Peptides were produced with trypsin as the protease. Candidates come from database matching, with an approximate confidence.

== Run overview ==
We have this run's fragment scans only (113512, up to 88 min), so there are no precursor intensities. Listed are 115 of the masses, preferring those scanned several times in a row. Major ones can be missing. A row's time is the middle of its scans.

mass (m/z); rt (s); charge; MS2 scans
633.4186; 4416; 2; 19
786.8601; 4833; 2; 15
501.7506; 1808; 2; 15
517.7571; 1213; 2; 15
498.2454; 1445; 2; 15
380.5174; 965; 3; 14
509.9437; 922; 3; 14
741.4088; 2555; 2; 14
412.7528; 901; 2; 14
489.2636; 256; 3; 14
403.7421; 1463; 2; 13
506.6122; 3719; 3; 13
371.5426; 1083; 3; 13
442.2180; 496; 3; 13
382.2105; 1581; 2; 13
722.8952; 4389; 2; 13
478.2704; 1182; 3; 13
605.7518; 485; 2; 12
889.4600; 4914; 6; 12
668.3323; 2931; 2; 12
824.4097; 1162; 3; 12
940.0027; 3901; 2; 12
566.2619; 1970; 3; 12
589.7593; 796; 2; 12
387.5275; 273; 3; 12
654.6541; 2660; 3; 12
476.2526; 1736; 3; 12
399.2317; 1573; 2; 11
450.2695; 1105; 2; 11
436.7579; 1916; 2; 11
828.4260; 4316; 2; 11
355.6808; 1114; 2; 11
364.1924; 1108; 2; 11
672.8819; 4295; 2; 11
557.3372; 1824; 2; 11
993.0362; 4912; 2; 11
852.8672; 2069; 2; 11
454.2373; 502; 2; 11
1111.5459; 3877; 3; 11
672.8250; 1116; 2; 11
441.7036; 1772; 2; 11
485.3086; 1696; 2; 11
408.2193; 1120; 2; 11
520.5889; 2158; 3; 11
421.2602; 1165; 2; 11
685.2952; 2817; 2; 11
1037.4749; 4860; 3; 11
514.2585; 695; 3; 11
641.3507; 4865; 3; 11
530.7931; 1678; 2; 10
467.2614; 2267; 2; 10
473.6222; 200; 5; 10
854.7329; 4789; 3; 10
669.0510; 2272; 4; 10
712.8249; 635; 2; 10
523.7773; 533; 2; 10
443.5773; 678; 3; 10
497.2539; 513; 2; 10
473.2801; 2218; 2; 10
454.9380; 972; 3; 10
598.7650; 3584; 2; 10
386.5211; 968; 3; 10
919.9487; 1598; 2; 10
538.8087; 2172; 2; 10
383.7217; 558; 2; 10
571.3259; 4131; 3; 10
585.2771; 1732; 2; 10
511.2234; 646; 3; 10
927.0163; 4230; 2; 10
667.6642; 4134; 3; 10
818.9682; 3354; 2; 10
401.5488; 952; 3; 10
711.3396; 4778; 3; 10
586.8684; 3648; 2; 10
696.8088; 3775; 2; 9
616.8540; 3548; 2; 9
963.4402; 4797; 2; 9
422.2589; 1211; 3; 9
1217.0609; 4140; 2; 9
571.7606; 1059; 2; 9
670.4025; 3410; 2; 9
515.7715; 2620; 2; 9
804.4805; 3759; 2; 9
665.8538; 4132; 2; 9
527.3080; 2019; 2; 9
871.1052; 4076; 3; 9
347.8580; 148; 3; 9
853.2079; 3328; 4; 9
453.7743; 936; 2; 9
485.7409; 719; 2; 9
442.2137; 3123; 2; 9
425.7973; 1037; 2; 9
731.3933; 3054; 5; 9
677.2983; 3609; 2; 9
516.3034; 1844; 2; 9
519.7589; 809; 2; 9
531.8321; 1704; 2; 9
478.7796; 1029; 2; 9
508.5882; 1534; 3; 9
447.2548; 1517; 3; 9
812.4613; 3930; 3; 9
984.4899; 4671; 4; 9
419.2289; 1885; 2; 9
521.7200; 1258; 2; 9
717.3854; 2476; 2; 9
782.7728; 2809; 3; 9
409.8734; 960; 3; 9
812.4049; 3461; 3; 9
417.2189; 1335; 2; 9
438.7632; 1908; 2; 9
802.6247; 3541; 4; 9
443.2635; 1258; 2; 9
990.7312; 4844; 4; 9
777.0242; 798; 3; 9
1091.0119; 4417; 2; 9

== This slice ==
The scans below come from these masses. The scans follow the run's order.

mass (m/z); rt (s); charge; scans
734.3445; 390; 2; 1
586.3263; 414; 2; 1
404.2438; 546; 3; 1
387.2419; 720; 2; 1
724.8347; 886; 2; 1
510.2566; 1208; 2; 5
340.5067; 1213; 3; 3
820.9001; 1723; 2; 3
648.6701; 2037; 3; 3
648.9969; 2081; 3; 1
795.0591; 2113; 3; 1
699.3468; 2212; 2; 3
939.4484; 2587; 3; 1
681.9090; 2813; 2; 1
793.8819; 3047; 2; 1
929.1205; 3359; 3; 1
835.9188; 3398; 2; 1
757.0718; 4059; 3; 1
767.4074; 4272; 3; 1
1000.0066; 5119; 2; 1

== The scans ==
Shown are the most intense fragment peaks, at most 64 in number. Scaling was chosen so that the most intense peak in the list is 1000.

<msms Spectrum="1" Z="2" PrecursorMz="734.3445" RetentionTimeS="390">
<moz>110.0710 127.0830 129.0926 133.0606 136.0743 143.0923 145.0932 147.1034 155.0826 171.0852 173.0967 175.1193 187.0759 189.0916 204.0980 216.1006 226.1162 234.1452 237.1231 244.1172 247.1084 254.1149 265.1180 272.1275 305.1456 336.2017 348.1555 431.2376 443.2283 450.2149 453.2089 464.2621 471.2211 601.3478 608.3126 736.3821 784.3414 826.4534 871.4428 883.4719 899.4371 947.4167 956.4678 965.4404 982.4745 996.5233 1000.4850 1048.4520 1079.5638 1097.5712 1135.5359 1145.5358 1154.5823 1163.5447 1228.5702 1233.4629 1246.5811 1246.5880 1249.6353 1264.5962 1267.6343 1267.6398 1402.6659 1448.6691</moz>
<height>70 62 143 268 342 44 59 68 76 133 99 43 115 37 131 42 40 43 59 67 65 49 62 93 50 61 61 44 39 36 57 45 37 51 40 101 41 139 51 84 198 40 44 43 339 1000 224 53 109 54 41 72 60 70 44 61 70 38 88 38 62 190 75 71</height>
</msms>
Suggested sequence: VVHQGSQYTYTAN
Confidence: 99%
Other candidates: none in contention
Matched peaks: {"H immonium": 110.0710, "y1": 133.0606, "Y immonium": 136.0743, "y2": 204.0980, "y3": 305.1456, "b3": 336.2017, "b4": 464.2621, "b6": 608.3126, "a8": 871.4428, "b8": 899.4371, "y8": 947.4167, "b9-18": 982.4745, "b9": 1000.4850, "b10-18": 1145.5358, "b10": 1163.5447, "b11-18": 1246.5880, "b11": 1264.5962}

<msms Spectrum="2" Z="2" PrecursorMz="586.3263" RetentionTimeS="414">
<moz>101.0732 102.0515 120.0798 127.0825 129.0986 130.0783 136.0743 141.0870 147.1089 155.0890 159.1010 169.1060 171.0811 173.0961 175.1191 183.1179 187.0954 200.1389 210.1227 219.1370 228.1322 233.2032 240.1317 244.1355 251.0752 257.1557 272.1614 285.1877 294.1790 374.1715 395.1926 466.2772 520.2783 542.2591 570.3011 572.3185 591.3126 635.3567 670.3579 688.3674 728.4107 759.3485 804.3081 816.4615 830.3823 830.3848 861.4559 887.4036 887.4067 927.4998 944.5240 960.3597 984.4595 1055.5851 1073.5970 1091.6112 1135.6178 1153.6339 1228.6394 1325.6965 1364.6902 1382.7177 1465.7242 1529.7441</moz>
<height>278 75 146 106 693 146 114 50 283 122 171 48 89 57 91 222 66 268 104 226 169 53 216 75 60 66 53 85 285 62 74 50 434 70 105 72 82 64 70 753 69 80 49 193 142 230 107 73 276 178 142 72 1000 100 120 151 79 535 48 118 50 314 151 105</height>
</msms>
Suggested sequence: QVQKPAPEFK
Confidence: 99%
Other candidates: none in contention
Matched peaks: {"F immonium": 120.0798, "a2": 200.1389, "b2-18": 210.1227, "b2": 228.1322, "y2": 294.1790, "internal PEF": 374.1715, "internal PAPE": 395.1926, "b4-18": 466.2772, "y4": 520.2783, "internal PAPEF": 542.2591, "y5": 591.3126, "b6-17": 635.3567, "y6-18": 670.3579, "y6": 688.3674, "y7": 816.4615, "b8-17": 861.4559, "y8-17": 927.4998, "y8": 944.5240}

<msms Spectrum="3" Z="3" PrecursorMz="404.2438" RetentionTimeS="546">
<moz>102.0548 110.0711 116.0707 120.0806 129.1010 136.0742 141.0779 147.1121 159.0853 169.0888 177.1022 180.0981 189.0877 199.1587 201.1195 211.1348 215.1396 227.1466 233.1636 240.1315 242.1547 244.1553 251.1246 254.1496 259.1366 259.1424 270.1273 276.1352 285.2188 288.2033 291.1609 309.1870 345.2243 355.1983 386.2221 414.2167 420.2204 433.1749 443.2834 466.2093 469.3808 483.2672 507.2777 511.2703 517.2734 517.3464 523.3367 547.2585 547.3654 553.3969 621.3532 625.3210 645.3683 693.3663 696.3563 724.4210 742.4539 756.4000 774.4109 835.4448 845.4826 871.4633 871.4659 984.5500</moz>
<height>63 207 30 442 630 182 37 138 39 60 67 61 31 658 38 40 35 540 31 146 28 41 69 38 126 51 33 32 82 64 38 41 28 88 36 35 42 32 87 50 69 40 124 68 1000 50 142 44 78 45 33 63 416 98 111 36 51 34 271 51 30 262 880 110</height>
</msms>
Suggested sequence: ILIPEKPASSR
Confidence: 99%
Other candidates: none in contention
Matched peaks: {"E immonium": 102.0548, "y5^2": 259.1424, "y8^3": 291.1609, "internal PEK": 355.1983, "y4": 420.2204, "y5": 517.2734, "y6": 645.3683, "y7-18": 756.4000, "y7": 774.4109, "y8": 871.4633, "y9": 984.5500}

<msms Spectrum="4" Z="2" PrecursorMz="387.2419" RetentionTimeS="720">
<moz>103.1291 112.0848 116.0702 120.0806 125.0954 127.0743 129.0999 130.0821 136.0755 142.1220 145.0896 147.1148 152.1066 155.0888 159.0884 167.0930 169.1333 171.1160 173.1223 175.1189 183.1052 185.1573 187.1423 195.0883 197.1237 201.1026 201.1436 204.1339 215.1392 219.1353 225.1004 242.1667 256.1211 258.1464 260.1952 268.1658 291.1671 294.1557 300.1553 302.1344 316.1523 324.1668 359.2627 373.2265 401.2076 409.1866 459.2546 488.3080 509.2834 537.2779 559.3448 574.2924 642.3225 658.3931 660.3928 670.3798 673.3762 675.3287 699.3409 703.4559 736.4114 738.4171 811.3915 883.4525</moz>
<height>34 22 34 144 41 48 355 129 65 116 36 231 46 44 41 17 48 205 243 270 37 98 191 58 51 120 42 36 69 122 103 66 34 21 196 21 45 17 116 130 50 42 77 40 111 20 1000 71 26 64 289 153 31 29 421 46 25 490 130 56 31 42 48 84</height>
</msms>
Suggested sequence: LTAEVLK
Confidence: 95%
Other candidates: none in contention
Matched peaks: {"y1": 147.1148, "a2": 187.1423, "b2": 215.1392, "y2": 260.1952, "b3-18": 268.1658, "internal AEV": 300.1553, "internal TAE": 302.1344, "y3": 359.2627, "y4": 488.3080, "y5": 559.3448, "y6": 660.3928}

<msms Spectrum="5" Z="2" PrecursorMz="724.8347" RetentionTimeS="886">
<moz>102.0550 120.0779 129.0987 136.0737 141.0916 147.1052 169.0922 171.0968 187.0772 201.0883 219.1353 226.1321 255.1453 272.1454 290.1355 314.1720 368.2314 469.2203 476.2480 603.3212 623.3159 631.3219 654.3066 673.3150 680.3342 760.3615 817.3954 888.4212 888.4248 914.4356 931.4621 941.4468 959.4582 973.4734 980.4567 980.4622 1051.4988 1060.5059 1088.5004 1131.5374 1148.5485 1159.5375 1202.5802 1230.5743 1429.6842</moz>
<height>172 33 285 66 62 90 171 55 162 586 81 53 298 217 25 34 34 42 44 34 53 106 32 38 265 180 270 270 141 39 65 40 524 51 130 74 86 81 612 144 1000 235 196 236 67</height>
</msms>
Suggested sequence: DYRPVEQAEAAEA
Confidence: 99%
Other candidates: none in contention
Matched peaks: {"E immonium": 102.0550, "Y immonium": 136.0737, "y2-18": 201.0883, "y3": 290.1355, "a5": 603.3212, "b5": 631.3219, "internal PVEQAE": 654.3066, "b6": 760.3615, "b7": 888.4212, "a8": 931.4621, "b8-18": 941.4468, "b8": 959.4582, "a9": 1060.5059, "b9": 1088.5004, "a10": 1131.5374, "b10": 1159.5375, "a11": 1202.5802, "b11": 1230.5743}

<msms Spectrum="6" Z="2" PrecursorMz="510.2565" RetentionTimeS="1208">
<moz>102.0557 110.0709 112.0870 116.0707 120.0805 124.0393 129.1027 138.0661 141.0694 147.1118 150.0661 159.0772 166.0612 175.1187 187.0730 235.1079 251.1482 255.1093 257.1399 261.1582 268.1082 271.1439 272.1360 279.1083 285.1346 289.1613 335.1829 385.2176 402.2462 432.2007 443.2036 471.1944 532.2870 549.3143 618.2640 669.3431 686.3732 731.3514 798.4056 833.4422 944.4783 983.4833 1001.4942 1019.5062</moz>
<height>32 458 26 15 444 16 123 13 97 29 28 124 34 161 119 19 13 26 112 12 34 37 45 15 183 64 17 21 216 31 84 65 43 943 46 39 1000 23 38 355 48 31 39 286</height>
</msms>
Suggested sequence: GEFHFLNR
Confidence: 99%
Other candidates: none in contention
Matched peaks: {"E immonium": 102.0557, "H immonium": 110.0709, "R-17 immonium": 112.0870, "F immonium": 120.0805, "a2": 159.0772, "y1": 175.1187, "b2": 187.0730, "internal FH-28": 257.1399, "internal FL": 261.1582, "y2-17": 272.1360, "internal FH": 285.1346, "y2": 289.1613, "y3-17": 385.2176, "y3": 402.2462, "internal FHF": 432.2007, "a4": 443.2036, "b4": 471.1944, "y4-17": 532.2870, "y4": 549.3143, "b5": 618.2640, "y5-17": 669.3431, "y5": 686.3732, "b6": 731.3514, "y6": 833.4422, "y7-18": 944.4783, "precursor": 1019.5062}

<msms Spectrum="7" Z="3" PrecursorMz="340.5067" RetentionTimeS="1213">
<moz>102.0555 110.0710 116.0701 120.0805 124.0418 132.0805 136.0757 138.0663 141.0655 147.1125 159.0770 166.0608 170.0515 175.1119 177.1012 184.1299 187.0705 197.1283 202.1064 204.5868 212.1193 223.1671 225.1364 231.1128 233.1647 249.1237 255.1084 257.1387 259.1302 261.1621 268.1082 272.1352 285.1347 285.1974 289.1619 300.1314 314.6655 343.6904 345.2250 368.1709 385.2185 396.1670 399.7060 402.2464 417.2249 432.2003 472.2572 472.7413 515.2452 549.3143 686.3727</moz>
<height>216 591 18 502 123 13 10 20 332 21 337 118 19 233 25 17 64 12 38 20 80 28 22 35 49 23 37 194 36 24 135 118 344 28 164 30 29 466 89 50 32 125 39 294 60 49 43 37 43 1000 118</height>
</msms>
Same neutral mass as scan 6, in a different charge state and at about the same time. The peaks in common include scan 6's b2, y2, y3, y4 and y5.
Suggested sequence: GEFHFLNR
Confidence: 99%
Other candidates: none in contention
Matched peaks: {"E immonium": 102.0555, "H immonium": 110.0710, "F immonium": 120.0805, "a2": 159.0770, "b2": 187.0705, "internal FL-28": 233.1647, "internal FH-28": 257.1387, "internal FL": 261.1621, "y2-17": 272.1352, "internal FH": 285.1347, "y2": 289.1619, "y5^2": 343.6904, "y3-17": 385.2185, "y3": 402.2464, "y6^2": 417.2249, "internal FHF": 432.2003, "y7-18^2": 472.7413, "y4": 549.3143, "y5": 686.3727}

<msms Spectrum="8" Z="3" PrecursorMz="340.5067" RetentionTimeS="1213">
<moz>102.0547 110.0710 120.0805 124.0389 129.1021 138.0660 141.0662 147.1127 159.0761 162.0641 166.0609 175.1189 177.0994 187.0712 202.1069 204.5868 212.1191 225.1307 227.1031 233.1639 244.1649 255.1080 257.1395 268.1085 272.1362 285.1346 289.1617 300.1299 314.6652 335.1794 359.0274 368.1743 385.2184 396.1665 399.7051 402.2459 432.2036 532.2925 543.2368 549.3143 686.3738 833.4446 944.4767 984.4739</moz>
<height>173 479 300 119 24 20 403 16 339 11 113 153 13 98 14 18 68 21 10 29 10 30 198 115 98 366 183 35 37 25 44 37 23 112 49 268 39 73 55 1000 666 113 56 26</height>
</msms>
The same precursor as scan 7 and at about the same time. Shared peaks include scan 7's b2, y2, y3, y4 and y5.
Suggested sequence: GEFHFLNR
Confidence: 99%
Other candidates: none in contention
Matched peaks: {"E immonium": 102.0547, "H immonium": 110.0710, "F immonium": 120.0805, "a2": 159.0761, "y1": 175.1189, "b2": 187.0712, "internal FH-28": 257.1395, "y2-17": 272.1362, "internal FH": 285.1346, "y2": 289.1617, "y5-17^2": 335.1794, "y3-17": 385.2184, "y3": 402.2459, "internal FHF": 432.2036, "y4-17": 532.2925, "y4": 549.3143, "y5": 686.3738, "y6": 833.4446, "y7-18": 944.4767}

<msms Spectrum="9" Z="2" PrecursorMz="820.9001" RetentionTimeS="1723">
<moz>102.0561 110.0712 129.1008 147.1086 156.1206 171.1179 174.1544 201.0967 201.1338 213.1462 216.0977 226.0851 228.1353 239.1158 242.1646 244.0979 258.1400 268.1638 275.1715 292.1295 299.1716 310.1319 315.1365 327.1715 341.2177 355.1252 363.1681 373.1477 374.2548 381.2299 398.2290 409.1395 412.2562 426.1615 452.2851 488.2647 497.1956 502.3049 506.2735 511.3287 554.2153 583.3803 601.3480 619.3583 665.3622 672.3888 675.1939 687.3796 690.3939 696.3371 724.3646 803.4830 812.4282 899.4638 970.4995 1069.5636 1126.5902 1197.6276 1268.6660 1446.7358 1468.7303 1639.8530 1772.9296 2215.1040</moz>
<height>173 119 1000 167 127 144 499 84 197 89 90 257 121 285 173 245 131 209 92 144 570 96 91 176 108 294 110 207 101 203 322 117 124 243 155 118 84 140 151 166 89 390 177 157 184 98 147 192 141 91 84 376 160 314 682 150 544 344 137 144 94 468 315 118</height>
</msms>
Suggested sequence: ENEAAGVASFYQVQK
Confidence: 99%
Other candidates: none in contention
Matched peaks: {"a1": 102.0561, "y1-18": 129.1008, "a2": 216.0977, "b2-18": 226.0851, "internal AGV": 228.1353, "y2": 275.1715, "internal AAGV": 299.1716, "b3-18": 355.1252, "b4-18": 426.1615, "b5-18": 497.1956, "b6-18": 554.2153, "y5": 665.3622, "y6": 812.4282, "y7": 899.4638, "y8": 970.4995, "y9": 1069.5636, "y10": 1126.5902, "y11": 1197.6276, "y12": 1268.6660}

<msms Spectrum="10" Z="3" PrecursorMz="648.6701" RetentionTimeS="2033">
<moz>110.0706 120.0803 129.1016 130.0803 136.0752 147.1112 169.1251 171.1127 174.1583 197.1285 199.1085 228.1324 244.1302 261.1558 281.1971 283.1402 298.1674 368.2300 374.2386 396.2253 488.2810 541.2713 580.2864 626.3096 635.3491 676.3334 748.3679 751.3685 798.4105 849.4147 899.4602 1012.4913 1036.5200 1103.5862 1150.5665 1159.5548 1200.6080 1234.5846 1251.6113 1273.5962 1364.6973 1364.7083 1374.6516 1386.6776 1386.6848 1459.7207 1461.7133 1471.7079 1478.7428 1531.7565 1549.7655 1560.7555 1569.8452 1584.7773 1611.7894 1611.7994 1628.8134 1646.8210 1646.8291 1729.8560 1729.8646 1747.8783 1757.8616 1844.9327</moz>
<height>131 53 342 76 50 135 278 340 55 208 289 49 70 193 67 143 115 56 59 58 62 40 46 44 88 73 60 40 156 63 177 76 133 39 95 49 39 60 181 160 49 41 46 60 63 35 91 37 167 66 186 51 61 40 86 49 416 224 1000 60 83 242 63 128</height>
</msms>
Suggested sequence: VPTPANITNHTYFNLNK
Confidence: 99%
Other candidates: none in contention
Matched peaks: {"H immonium": 110.0706, "F immonium": 120.0803, "y1-18": 129.1016, "Y immonium": 136.0752, "y1": 147.1112, "internal PT-28": 171.1127, "b2": 197.1285, "internal PT": 199.1085, "internal NI": 228.1324, "y2-17": 244.1302, "y2": 261.1558, "internal PAN": 283.1402, "y3": 374.2386, "internal PANI": 396.2253, "y4": 488.2810, "y10^2": 626.3096, "y5": 635.3491, "y6": 798.4105, "y7": 899.4602, "y8": 1036.5200, "y9": 1150.5665, "y10-17": 1234.5846, "y10": 1251.6113, "y11": 1364.6973, "y12-17": 1461.7133, "y12": 1478.7428, "y13-18": 1531.7565, "y13": 1549.7655, "y14-18": 1628.8134, "y14": 1646.8291, "y15-18": 1729.8646, "y15": 1747.8783, "y16": 1844.9327}

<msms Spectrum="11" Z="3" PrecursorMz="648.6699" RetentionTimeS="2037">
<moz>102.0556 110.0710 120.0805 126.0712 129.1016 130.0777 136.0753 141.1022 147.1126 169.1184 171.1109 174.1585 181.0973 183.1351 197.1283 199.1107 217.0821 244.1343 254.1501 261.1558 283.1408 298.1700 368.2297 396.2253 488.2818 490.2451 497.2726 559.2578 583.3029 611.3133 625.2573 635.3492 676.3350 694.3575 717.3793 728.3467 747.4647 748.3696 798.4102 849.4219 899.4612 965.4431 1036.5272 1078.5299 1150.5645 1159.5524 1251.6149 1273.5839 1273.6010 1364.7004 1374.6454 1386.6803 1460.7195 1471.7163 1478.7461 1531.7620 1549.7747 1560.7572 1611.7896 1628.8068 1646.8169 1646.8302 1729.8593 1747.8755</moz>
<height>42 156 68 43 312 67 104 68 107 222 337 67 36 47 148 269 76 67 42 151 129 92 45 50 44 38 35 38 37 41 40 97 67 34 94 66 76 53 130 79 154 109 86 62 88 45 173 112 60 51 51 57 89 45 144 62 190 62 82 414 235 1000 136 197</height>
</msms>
Same precursor as scan 10 and at about the same time. The peaks in common include that scan's y8, y9, y10, y11, y12, y13, y14 and y15.
Suggested sequence: VPTPANITNHTYFNLNK
Confidence: 99%
Other candidates: none in contention
Matched peaks: {"H immonium": 110.0710, "F immonium": 120.0805, "y1-18": 129.1016, "Y immonium": 136.0753, "y1": 147.1126, "b2": 197.1283, "y2": 261.1558, "internal PAN": 283.1408, "internal PANI": 396.2253, "y4": 488.2818, "internal PANIT": 497.2726, "internal PANITN": 611.3133, "y5": 635.3492, "y6": 798.4102, "y7": 899.4612, "y8": 1036.5272, "y9": 1150.5645, "y10": 1251.6149, "y11": 1364.7004, "y12-18": 1460.7195, "y12": 1478.7461, "y13-18": 1531.7620, "y13": 1549.7747, "y14-18": 1628.8068, "y14": 1646.8302, "y15-18": 1729.8593, "y15": 1747.8755}

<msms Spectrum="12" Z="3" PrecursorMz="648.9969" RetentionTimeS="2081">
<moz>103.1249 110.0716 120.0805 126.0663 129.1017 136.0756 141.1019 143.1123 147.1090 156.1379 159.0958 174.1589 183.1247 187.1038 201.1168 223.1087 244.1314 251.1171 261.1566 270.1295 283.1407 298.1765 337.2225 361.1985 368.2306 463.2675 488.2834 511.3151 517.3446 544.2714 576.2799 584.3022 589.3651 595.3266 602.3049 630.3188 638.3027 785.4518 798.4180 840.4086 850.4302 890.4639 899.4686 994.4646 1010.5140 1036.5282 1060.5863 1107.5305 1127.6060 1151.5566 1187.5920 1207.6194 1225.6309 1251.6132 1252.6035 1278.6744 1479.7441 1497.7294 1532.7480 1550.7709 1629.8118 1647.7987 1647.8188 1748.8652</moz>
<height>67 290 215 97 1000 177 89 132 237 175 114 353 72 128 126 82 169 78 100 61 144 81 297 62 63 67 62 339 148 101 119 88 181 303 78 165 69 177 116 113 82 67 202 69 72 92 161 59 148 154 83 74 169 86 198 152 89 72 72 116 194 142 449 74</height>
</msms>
Relative to scan 10, this peptide measures about 0.98 Da heavier. The peaks in common include that scan's y2, y4, y6, y7 and y8. Moved by the same mass: that scan's y9 to 1151.5566, y10 to 1252.6035, y12 to 1479.7441, y13 to 1550.7709, y14 to 1647.8188.
Suggested sequence: VPTPANITN[Deamidated]HTYFNLNK
Confidence: 98%
Other candidates: none in contention
Matched peaks: {"H immonium": 110.0716, "F immonium": 120.0805, "y1-18": 129.1017, "Y immonium": 136.0756, "y2-17": 244.1314, "y2": 261.1566, "internal PAN": 283.1407, "b3": 298.1765, "y4": 488.2834, "y9^2": 576.2799, "y6": 798.4180, "y7": 899.4686, "y8": 1036.5282, "y9": 1151.5566, "y10": 1252.6035, "y12": 1479.7441, "y13-18": 1532.7480, "y13": 1550.7709, "y14-18": 1629.8118, "y14": 1647.8188, "y15": 1748.8652}

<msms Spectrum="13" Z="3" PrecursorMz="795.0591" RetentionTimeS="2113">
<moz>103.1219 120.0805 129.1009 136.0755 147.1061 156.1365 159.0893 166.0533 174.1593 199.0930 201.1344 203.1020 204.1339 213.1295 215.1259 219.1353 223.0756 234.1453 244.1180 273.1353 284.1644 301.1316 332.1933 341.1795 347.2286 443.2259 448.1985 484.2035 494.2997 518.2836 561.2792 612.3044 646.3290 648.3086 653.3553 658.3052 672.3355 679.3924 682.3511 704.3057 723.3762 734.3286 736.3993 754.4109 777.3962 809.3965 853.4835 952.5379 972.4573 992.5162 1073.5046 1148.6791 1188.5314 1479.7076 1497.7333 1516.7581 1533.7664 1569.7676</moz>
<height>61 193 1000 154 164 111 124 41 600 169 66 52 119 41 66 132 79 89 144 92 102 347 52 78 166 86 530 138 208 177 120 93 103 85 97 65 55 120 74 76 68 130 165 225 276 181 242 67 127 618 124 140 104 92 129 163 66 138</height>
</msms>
Suggested sequence: AGGKEPLTVVDQDTYYQWQGK
Confidence: 99%
Other candidates: none in contention
Matched peaks: {"y1-18": 129.1009, "Y immonium": 136.0755, "W immonium": 159.0893, "y2": 204.1339, "y3": 332.1933, "b5": 443.2259, "y5": 646.3290, "b7": 653.3553, "b8-18": 736.3993, "b8": 754.4109, "y6": 809.3965, "b9": 853.4835, "b10": 952.5379, "y7": 972.4573, "y8": 1073.5046, "y9": 1188.5314}

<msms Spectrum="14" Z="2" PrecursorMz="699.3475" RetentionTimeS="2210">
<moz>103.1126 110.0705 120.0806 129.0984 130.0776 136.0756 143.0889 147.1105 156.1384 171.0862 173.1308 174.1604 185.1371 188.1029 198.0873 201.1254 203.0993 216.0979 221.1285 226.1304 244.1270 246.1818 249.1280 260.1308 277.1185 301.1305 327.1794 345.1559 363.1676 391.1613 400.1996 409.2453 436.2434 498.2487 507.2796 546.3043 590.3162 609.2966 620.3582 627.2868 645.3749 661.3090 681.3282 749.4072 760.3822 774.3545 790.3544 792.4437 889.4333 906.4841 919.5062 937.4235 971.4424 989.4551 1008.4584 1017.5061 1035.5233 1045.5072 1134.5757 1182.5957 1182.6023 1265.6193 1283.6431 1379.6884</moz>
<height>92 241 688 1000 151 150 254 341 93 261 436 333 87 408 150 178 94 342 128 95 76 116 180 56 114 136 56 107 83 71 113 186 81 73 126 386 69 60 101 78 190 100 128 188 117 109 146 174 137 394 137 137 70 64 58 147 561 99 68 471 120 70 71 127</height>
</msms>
Suggested sequence: NTFENFVHYVK
Confidence: 99%
Other candidates: none in contention
Matched peaks: {"H immonium": 110.0705, "F immonium": 120.0806, "Y immonium": 136.0756, "y1": 147.1105, "a2": 188.1029, "b2-18": 198.0873, "b2": 216.0979, "y2": 246.1818, "internal FE": 277.1185, "internal HY": 301.1305, "b3-18": 345.1559, "b3": 363.1676, "internal FEN": 391.1613, "internal VHY": 400.1996, "y3": 409.2453, "internal NFVH": 498.2487, "y4": 546.3043, "y5": 645.3749, "y6": 792.4437, "y7": 906.4841, "b8-18": 971.4424, "b8": 989.4551, "y8": 1035.5233, "y9": 1182.5957, "y10": 1283.6431}

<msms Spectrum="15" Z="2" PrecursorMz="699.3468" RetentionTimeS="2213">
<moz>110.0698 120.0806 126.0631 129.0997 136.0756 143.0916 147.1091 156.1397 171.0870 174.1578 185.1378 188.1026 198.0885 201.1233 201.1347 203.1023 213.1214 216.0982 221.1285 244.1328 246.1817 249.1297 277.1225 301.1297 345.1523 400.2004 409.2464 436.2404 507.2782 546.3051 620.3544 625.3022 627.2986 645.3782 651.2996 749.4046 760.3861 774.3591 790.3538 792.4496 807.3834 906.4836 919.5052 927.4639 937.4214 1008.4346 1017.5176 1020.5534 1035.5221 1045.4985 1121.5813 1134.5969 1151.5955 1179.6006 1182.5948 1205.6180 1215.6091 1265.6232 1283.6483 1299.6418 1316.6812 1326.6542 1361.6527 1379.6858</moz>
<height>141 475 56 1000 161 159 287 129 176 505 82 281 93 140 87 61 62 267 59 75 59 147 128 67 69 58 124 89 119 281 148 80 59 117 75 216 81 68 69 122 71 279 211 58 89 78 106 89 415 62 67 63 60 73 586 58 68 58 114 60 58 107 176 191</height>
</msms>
The same precursor as scan 14 and at about the same time. Recurring here: scan 14's y3, y4, y5, y6, y7, y8, y9 and y10.
Suggested sequence: NTFENFVHYVK
Confidence: 99%
Other candidates: none in contention
Matched peaks: {"H immonium": 110.0698, "F immonium": 120.0806, "Y immonium": 136.0756, "a2": 188.1026, "b2-18": 198.0885, "b2": 216.0982, "y2": 246.1817, "b3-18": 345.1523, "internal VHY": 400.2004, "y3": 409.2464, "y4": 546.3051, "y5": 645.3782, "y6": 792.4496, "y7": 906.4836, "y8-18": 1017.5176, "y8": 1035.5221, "y9": 1182.5948, "y10-18": 1265.6232, "y10": 1283.6483}

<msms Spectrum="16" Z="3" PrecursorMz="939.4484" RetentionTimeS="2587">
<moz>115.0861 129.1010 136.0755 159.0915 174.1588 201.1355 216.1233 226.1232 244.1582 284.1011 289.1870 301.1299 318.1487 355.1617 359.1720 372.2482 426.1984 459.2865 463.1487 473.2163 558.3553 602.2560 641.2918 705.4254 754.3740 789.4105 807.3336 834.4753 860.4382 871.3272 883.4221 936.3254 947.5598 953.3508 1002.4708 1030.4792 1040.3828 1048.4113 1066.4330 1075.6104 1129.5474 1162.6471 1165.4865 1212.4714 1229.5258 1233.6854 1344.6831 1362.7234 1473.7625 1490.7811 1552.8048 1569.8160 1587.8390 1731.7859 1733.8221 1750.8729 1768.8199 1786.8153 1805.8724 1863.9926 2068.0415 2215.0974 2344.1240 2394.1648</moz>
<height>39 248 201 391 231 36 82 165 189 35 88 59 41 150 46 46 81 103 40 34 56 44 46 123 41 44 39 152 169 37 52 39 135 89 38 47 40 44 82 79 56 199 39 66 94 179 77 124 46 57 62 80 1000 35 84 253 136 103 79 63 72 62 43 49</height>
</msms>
Suggested sequence: TAWNEM[Oxidation]GM[Oxidation]LYPQEASQLEFVSKPK
Confidence: 99%
Other candidates: none in contention
Matched peaks: {"y1-18": 129.1010, "Y immonium": 136.0755, "W immonium": 159.0915, "internal WN": 301.1299, "internal GM[Oxidation]L": 318.1487, "internal PQE": 355.1617, "b3": 359.1720, "internal PQEA": 426.1984, "y4": 459.2865, "b4": 473.2163, "y5": 558.3553, "b5": 602.2560, "internal PQEASQ": 641.2918, "y6": 705.4254, "y7": 834.4753, "b8-17": 936.3254, "y8": 947.5598, "b8": 953.3508, "b9-18": 1048.4113, "b9": 1066.4330, "y9": 1075.6104, "y10": 1162.6471, "b10-17": 1212.4714, "y11": 1233.6854, "y12": 1362.7234, "y13-17": 1473.7625, "y13": 1490.7811, "y14-18": 1569.8160, "y14": 1587.8390, "y15": 1750.8729, "y16": 1863.9926, "y18": 2068.0415, "y19": 2215.0974, "y20": 2344.1240, "y21-64": 2394.1648}

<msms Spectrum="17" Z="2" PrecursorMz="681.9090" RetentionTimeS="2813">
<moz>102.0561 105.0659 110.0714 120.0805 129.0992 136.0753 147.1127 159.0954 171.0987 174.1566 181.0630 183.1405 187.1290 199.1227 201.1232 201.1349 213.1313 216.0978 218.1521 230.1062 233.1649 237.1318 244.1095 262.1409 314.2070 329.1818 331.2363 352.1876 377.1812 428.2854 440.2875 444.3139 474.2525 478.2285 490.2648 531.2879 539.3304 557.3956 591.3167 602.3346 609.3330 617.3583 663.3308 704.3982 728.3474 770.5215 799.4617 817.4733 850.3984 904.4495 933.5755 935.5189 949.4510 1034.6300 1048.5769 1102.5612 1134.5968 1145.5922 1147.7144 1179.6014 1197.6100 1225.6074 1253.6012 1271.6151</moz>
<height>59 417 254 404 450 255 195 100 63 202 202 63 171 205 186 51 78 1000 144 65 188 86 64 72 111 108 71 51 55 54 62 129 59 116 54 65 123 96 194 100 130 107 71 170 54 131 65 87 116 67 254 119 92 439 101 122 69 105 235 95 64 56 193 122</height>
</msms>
Suggested sequence: SQITYNVILIAK
Confidence: 90%
Other candidates: none in contention
Matched peaks: {"Y immonium": 136.0753, "y1": 147.1127, "y2-17": 201.1232, "b2": 216.0978, "y2": 218.1521, "y3-17": 314.2070, "b3": 329.1818, "y3": 331.2363, "internal YNV": 377.1812, "internal NVIL": 440.2875, "y4": 444.3139, "internal TYNV": 478.2285, "internal YNVI": 490.2648, "y5": 557.3956, "y7": 770.5215, "y8": 933.5755, "y9": 1034.6300, "y10": 1147.7144}

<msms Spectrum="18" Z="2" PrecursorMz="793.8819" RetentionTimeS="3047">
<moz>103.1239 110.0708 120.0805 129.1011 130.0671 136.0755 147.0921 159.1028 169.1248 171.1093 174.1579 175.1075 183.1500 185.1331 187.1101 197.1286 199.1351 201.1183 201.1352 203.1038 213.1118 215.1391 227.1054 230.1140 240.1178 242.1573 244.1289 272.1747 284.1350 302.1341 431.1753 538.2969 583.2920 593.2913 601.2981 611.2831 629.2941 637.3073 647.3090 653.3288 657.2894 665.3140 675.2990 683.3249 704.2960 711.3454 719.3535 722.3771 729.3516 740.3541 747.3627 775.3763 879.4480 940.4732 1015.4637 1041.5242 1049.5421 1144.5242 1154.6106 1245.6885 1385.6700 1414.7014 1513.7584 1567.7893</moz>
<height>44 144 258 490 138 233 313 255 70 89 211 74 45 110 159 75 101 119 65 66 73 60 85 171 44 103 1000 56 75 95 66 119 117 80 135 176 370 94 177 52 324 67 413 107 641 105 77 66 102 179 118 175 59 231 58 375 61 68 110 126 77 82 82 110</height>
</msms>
Suggested sequence: SVDEQTSLADYVTR at M+3
Confidence: 45%
Other candidates: none in contention
Matched peaks: {"Y immonium": 136.0755, "b2": 187.1101, "b3": 302.1341, "b4": 431.1753, "y4": 538.2969, "y5": 653.3288, "y13-17^2": 740.3541}

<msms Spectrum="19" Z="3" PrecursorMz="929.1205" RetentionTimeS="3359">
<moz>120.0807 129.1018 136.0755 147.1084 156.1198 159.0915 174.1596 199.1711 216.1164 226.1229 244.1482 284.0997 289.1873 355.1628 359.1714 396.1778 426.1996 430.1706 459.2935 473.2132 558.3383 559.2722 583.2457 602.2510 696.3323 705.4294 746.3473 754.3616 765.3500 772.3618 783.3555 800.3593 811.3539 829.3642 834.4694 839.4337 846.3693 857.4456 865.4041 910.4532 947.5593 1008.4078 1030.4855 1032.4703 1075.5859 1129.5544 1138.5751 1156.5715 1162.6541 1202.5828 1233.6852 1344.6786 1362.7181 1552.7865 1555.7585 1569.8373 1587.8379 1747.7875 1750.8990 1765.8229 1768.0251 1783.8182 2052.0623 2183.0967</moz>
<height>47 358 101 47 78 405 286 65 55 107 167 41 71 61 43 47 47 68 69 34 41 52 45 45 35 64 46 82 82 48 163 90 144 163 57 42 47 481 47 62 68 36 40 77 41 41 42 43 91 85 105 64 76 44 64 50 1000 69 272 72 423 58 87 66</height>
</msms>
Suggested sequence: TAWNEMGMLYPQEASQLEFVSKPK at M+1
Confidence: 99%
Other candidates: none in contention
Matched peaks: {"F immonium": 120.0807, "y1-18": 129.1018, "Y immonium": 136.0755, "W immonium": 159.0915, "internal PQE": 355.1628, "b3": 359.1714, "internal PQEA": 426.1996, "internal WNE": 430.1706, "y4": 459.2935, "b4": 473.2132, "b5": 602.2510, "y6": 705.4294, "y7": 834.4694, "y8": 947.5593, "y20^2": 1156.5715, "y10": 1162.6541, "y11": 1233.6852, "y12": 1362.7181, "y14-18": 1569.8373, "y14": 1587.8379, "y15": 1750.8990, "y18": 2052.0623, "y19": 2183.0967}

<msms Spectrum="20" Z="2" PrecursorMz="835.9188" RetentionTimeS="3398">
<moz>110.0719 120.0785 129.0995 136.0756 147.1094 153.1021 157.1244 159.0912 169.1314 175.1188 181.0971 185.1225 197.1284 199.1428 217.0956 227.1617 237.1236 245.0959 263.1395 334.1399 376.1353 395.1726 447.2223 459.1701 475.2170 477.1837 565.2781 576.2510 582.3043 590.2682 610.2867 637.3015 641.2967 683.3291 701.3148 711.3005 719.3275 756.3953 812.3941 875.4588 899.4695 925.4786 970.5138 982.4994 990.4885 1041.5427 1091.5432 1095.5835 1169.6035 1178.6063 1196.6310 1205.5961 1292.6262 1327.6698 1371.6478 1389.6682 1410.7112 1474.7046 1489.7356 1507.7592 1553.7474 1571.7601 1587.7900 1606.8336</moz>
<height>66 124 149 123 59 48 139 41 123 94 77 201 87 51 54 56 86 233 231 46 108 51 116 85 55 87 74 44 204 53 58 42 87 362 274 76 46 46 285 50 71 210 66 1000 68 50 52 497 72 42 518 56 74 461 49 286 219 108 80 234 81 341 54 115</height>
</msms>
Suggested sequence: PM[Oxidation]MTLRLETPYFR
Confidence: 80%
Other candidates: P[Oxidation]MMTLRLETPYFR (prob. 15%)
Localization is not certain.
Matched peaks for the leading candidate: {"F immonium": 120.0785, "Y immonium": 136.0756, "y1": 175.1188, "b2-64": 181.0971, "b2": 245.0959, "b3": 376.1353, "b4-18": 459.1701, "b4": 477.1837, "y4-17": 565.2781, "y4": 582.3043, "b5": 590.2682, "y6": 812.3941, "y7": 925.4786}

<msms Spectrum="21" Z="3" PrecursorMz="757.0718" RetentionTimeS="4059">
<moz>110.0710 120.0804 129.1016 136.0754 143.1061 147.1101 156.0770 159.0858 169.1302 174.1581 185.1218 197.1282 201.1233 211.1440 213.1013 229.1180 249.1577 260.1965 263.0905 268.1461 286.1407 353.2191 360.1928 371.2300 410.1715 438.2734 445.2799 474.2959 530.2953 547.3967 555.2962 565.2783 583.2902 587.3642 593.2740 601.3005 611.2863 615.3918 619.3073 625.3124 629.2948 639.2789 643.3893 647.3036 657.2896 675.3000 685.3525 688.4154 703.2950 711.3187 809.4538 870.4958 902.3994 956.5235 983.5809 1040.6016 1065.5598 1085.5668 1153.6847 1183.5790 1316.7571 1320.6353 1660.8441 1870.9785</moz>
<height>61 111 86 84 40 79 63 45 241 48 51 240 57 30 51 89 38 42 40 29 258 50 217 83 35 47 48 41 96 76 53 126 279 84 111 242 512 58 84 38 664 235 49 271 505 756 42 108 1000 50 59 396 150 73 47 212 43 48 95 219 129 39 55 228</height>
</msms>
Suggested sequence: LDGLPIINLHPALPGAFDGTTH
Confidence: 75%
Other candidates: none in contention
Matched peaks: {"H immonium": 110.0710, "F immonium": 120.0804, "y1": 156.0770, "a2": 201.1233, "b2": 229.1180, "b3": 286.1407, "internal PIIN": 438.2734, "y12-18^2": 583.2902, "internal PIINLH": 688.4154, "b17^2": 870.4958, "y9": 902.3994, "b19^2": 956.5235, "y12": 1183.5790, "y13": 1320.6353, "y16": 1660.8441, "y18": 1870.9785}

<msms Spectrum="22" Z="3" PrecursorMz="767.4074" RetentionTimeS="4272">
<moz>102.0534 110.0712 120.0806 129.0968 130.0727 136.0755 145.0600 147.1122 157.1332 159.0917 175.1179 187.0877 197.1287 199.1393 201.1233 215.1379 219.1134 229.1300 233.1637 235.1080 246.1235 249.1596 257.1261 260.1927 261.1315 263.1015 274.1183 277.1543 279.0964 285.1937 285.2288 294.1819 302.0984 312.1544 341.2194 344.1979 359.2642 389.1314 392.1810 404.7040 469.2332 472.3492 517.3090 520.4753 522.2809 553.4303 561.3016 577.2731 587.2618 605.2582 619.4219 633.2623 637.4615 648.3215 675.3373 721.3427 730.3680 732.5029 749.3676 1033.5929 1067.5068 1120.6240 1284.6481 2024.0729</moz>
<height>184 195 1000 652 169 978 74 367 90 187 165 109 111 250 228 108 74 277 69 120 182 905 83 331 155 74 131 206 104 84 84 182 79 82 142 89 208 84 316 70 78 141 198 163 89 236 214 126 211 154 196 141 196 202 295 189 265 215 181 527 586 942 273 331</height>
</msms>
Suggested sequence: IYDIDKDGFISN[Deamidated]GELFIVLK
Confidence: 95%
Other candidates: none in contention
Matched peaks: {"E immonium": 102.0534, "F immonium": 120.0806, "Y immonium": 136.0755, "y1": 147.1122, "internal IS": 201.1233, "a2": 249.1596, "y2": 260.1927, "b2": 277.1543, "internal YD": 279.0964, "internal N[Deamidated]GE": 302.0984, "y3": 359.2642, "internal SN[Deamidated]GE": 389.1314, "b3": 392.1810, "y4": 472.3492, "y9^2": 517.3090, "y5": 619.4219, "b6-18": 730.3680, "y6": 732.5029, "y9": 1033.5929, "b9": 1067.5068, "y10": 1120.6240, "y18": 2024.0729}

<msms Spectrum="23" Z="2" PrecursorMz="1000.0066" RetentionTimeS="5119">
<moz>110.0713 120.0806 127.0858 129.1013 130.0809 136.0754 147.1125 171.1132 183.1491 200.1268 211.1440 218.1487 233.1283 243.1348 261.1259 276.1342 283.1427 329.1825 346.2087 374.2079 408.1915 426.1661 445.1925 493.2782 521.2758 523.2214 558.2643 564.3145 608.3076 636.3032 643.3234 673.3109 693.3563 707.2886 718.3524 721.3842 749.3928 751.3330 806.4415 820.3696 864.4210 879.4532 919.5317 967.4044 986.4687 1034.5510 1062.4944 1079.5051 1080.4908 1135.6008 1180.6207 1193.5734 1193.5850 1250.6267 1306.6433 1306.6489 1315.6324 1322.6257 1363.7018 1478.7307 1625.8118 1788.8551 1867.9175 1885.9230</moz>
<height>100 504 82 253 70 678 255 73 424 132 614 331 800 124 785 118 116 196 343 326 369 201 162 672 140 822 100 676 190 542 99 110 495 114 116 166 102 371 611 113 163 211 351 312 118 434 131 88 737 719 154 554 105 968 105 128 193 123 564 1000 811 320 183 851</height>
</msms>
Suggested sequence: IPYFDLDTDILEAFQAK
Confidence: 99%
Other candidates: none in contention
Matched peaks: {"F immonium": 120.0806, "y1-18": 129.1013, "Y immonium": 136.0754, "y1": 147.1125, "a2": 183.1491, "b2": 211.1440, "y2": 218.1487, "internal PY-28": 233.1283, "internal LE": 243.1348, "internal PY": 261.1259, "internal FQ": 276.1342, "y3-17": 329.1825, "y3": 346.2087, "b3": 374.2079, "internal PYF": 408.1915, "internal YFD": 426.1661, "internal DLDT": 445.1925, "y4": 493.2782, "b4": 521.2758, "internal PYFD": 523.2214, "y5": 564.3145, "a5": 608.3076, "b5": 636.3032, "y6": 693.3563, "b6": 749.3928, "internal PYFDLD": 751.3330, "y7": 806.4415, "b7": 864.4210, "y8": 919.5317, "y9": 1034.5510, "b9": 1080.4908, "y10": 1135.6008, "b10": 1193.5734, "y11": 1250.6267, "b11": 1306.6489, "y12": 1363.7018, "y13": 1478.7307, "y14": 1625.8118, "y15": 1788.8551, "y16-18": 1867.9175, "y16": 1885.9230}

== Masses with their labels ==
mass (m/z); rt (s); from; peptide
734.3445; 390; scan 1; VVHQGSQYTYTAN
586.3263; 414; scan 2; QVQKPAPEFK
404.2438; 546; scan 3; ILIPEKPASSR
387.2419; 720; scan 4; LTAEVLK
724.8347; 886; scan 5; DYRPVEQAEAAEA
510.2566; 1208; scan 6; GEFHFLNR
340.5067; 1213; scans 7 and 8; GEFHFLNR
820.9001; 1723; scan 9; ENEAAGVASFYQVQK
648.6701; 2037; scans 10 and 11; VPTPANITNHTYFNLNK
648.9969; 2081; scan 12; VPTPANITN[Deamidated]HTYFNLNK
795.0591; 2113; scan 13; AGGKEPLTVVDQDTYYQWQGK
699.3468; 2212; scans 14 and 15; NTFENFVHYVK
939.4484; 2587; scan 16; TAWNEM[Oxidation]GM[Oxidation]LYPQEASQLEFVSKPK
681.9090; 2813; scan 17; SQITYNVILIAK
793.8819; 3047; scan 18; SVDEQTSLADYVTR at M+3 (only a guess)
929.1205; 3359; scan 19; TAWNEMGMLYPQEASQLEFVSKPK at M+1
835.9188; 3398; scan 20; PM[Oxidation]MTLRLETPYFR (site uncertain)
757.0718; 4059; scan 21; LDGLPIINLHPALPGAFDGTTH (uncertain)
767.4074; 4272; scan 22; IYDIDKDGFISN[Deamidated]GELFIVLK
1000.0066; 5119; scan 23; IPYFDLDTDILEAFQAK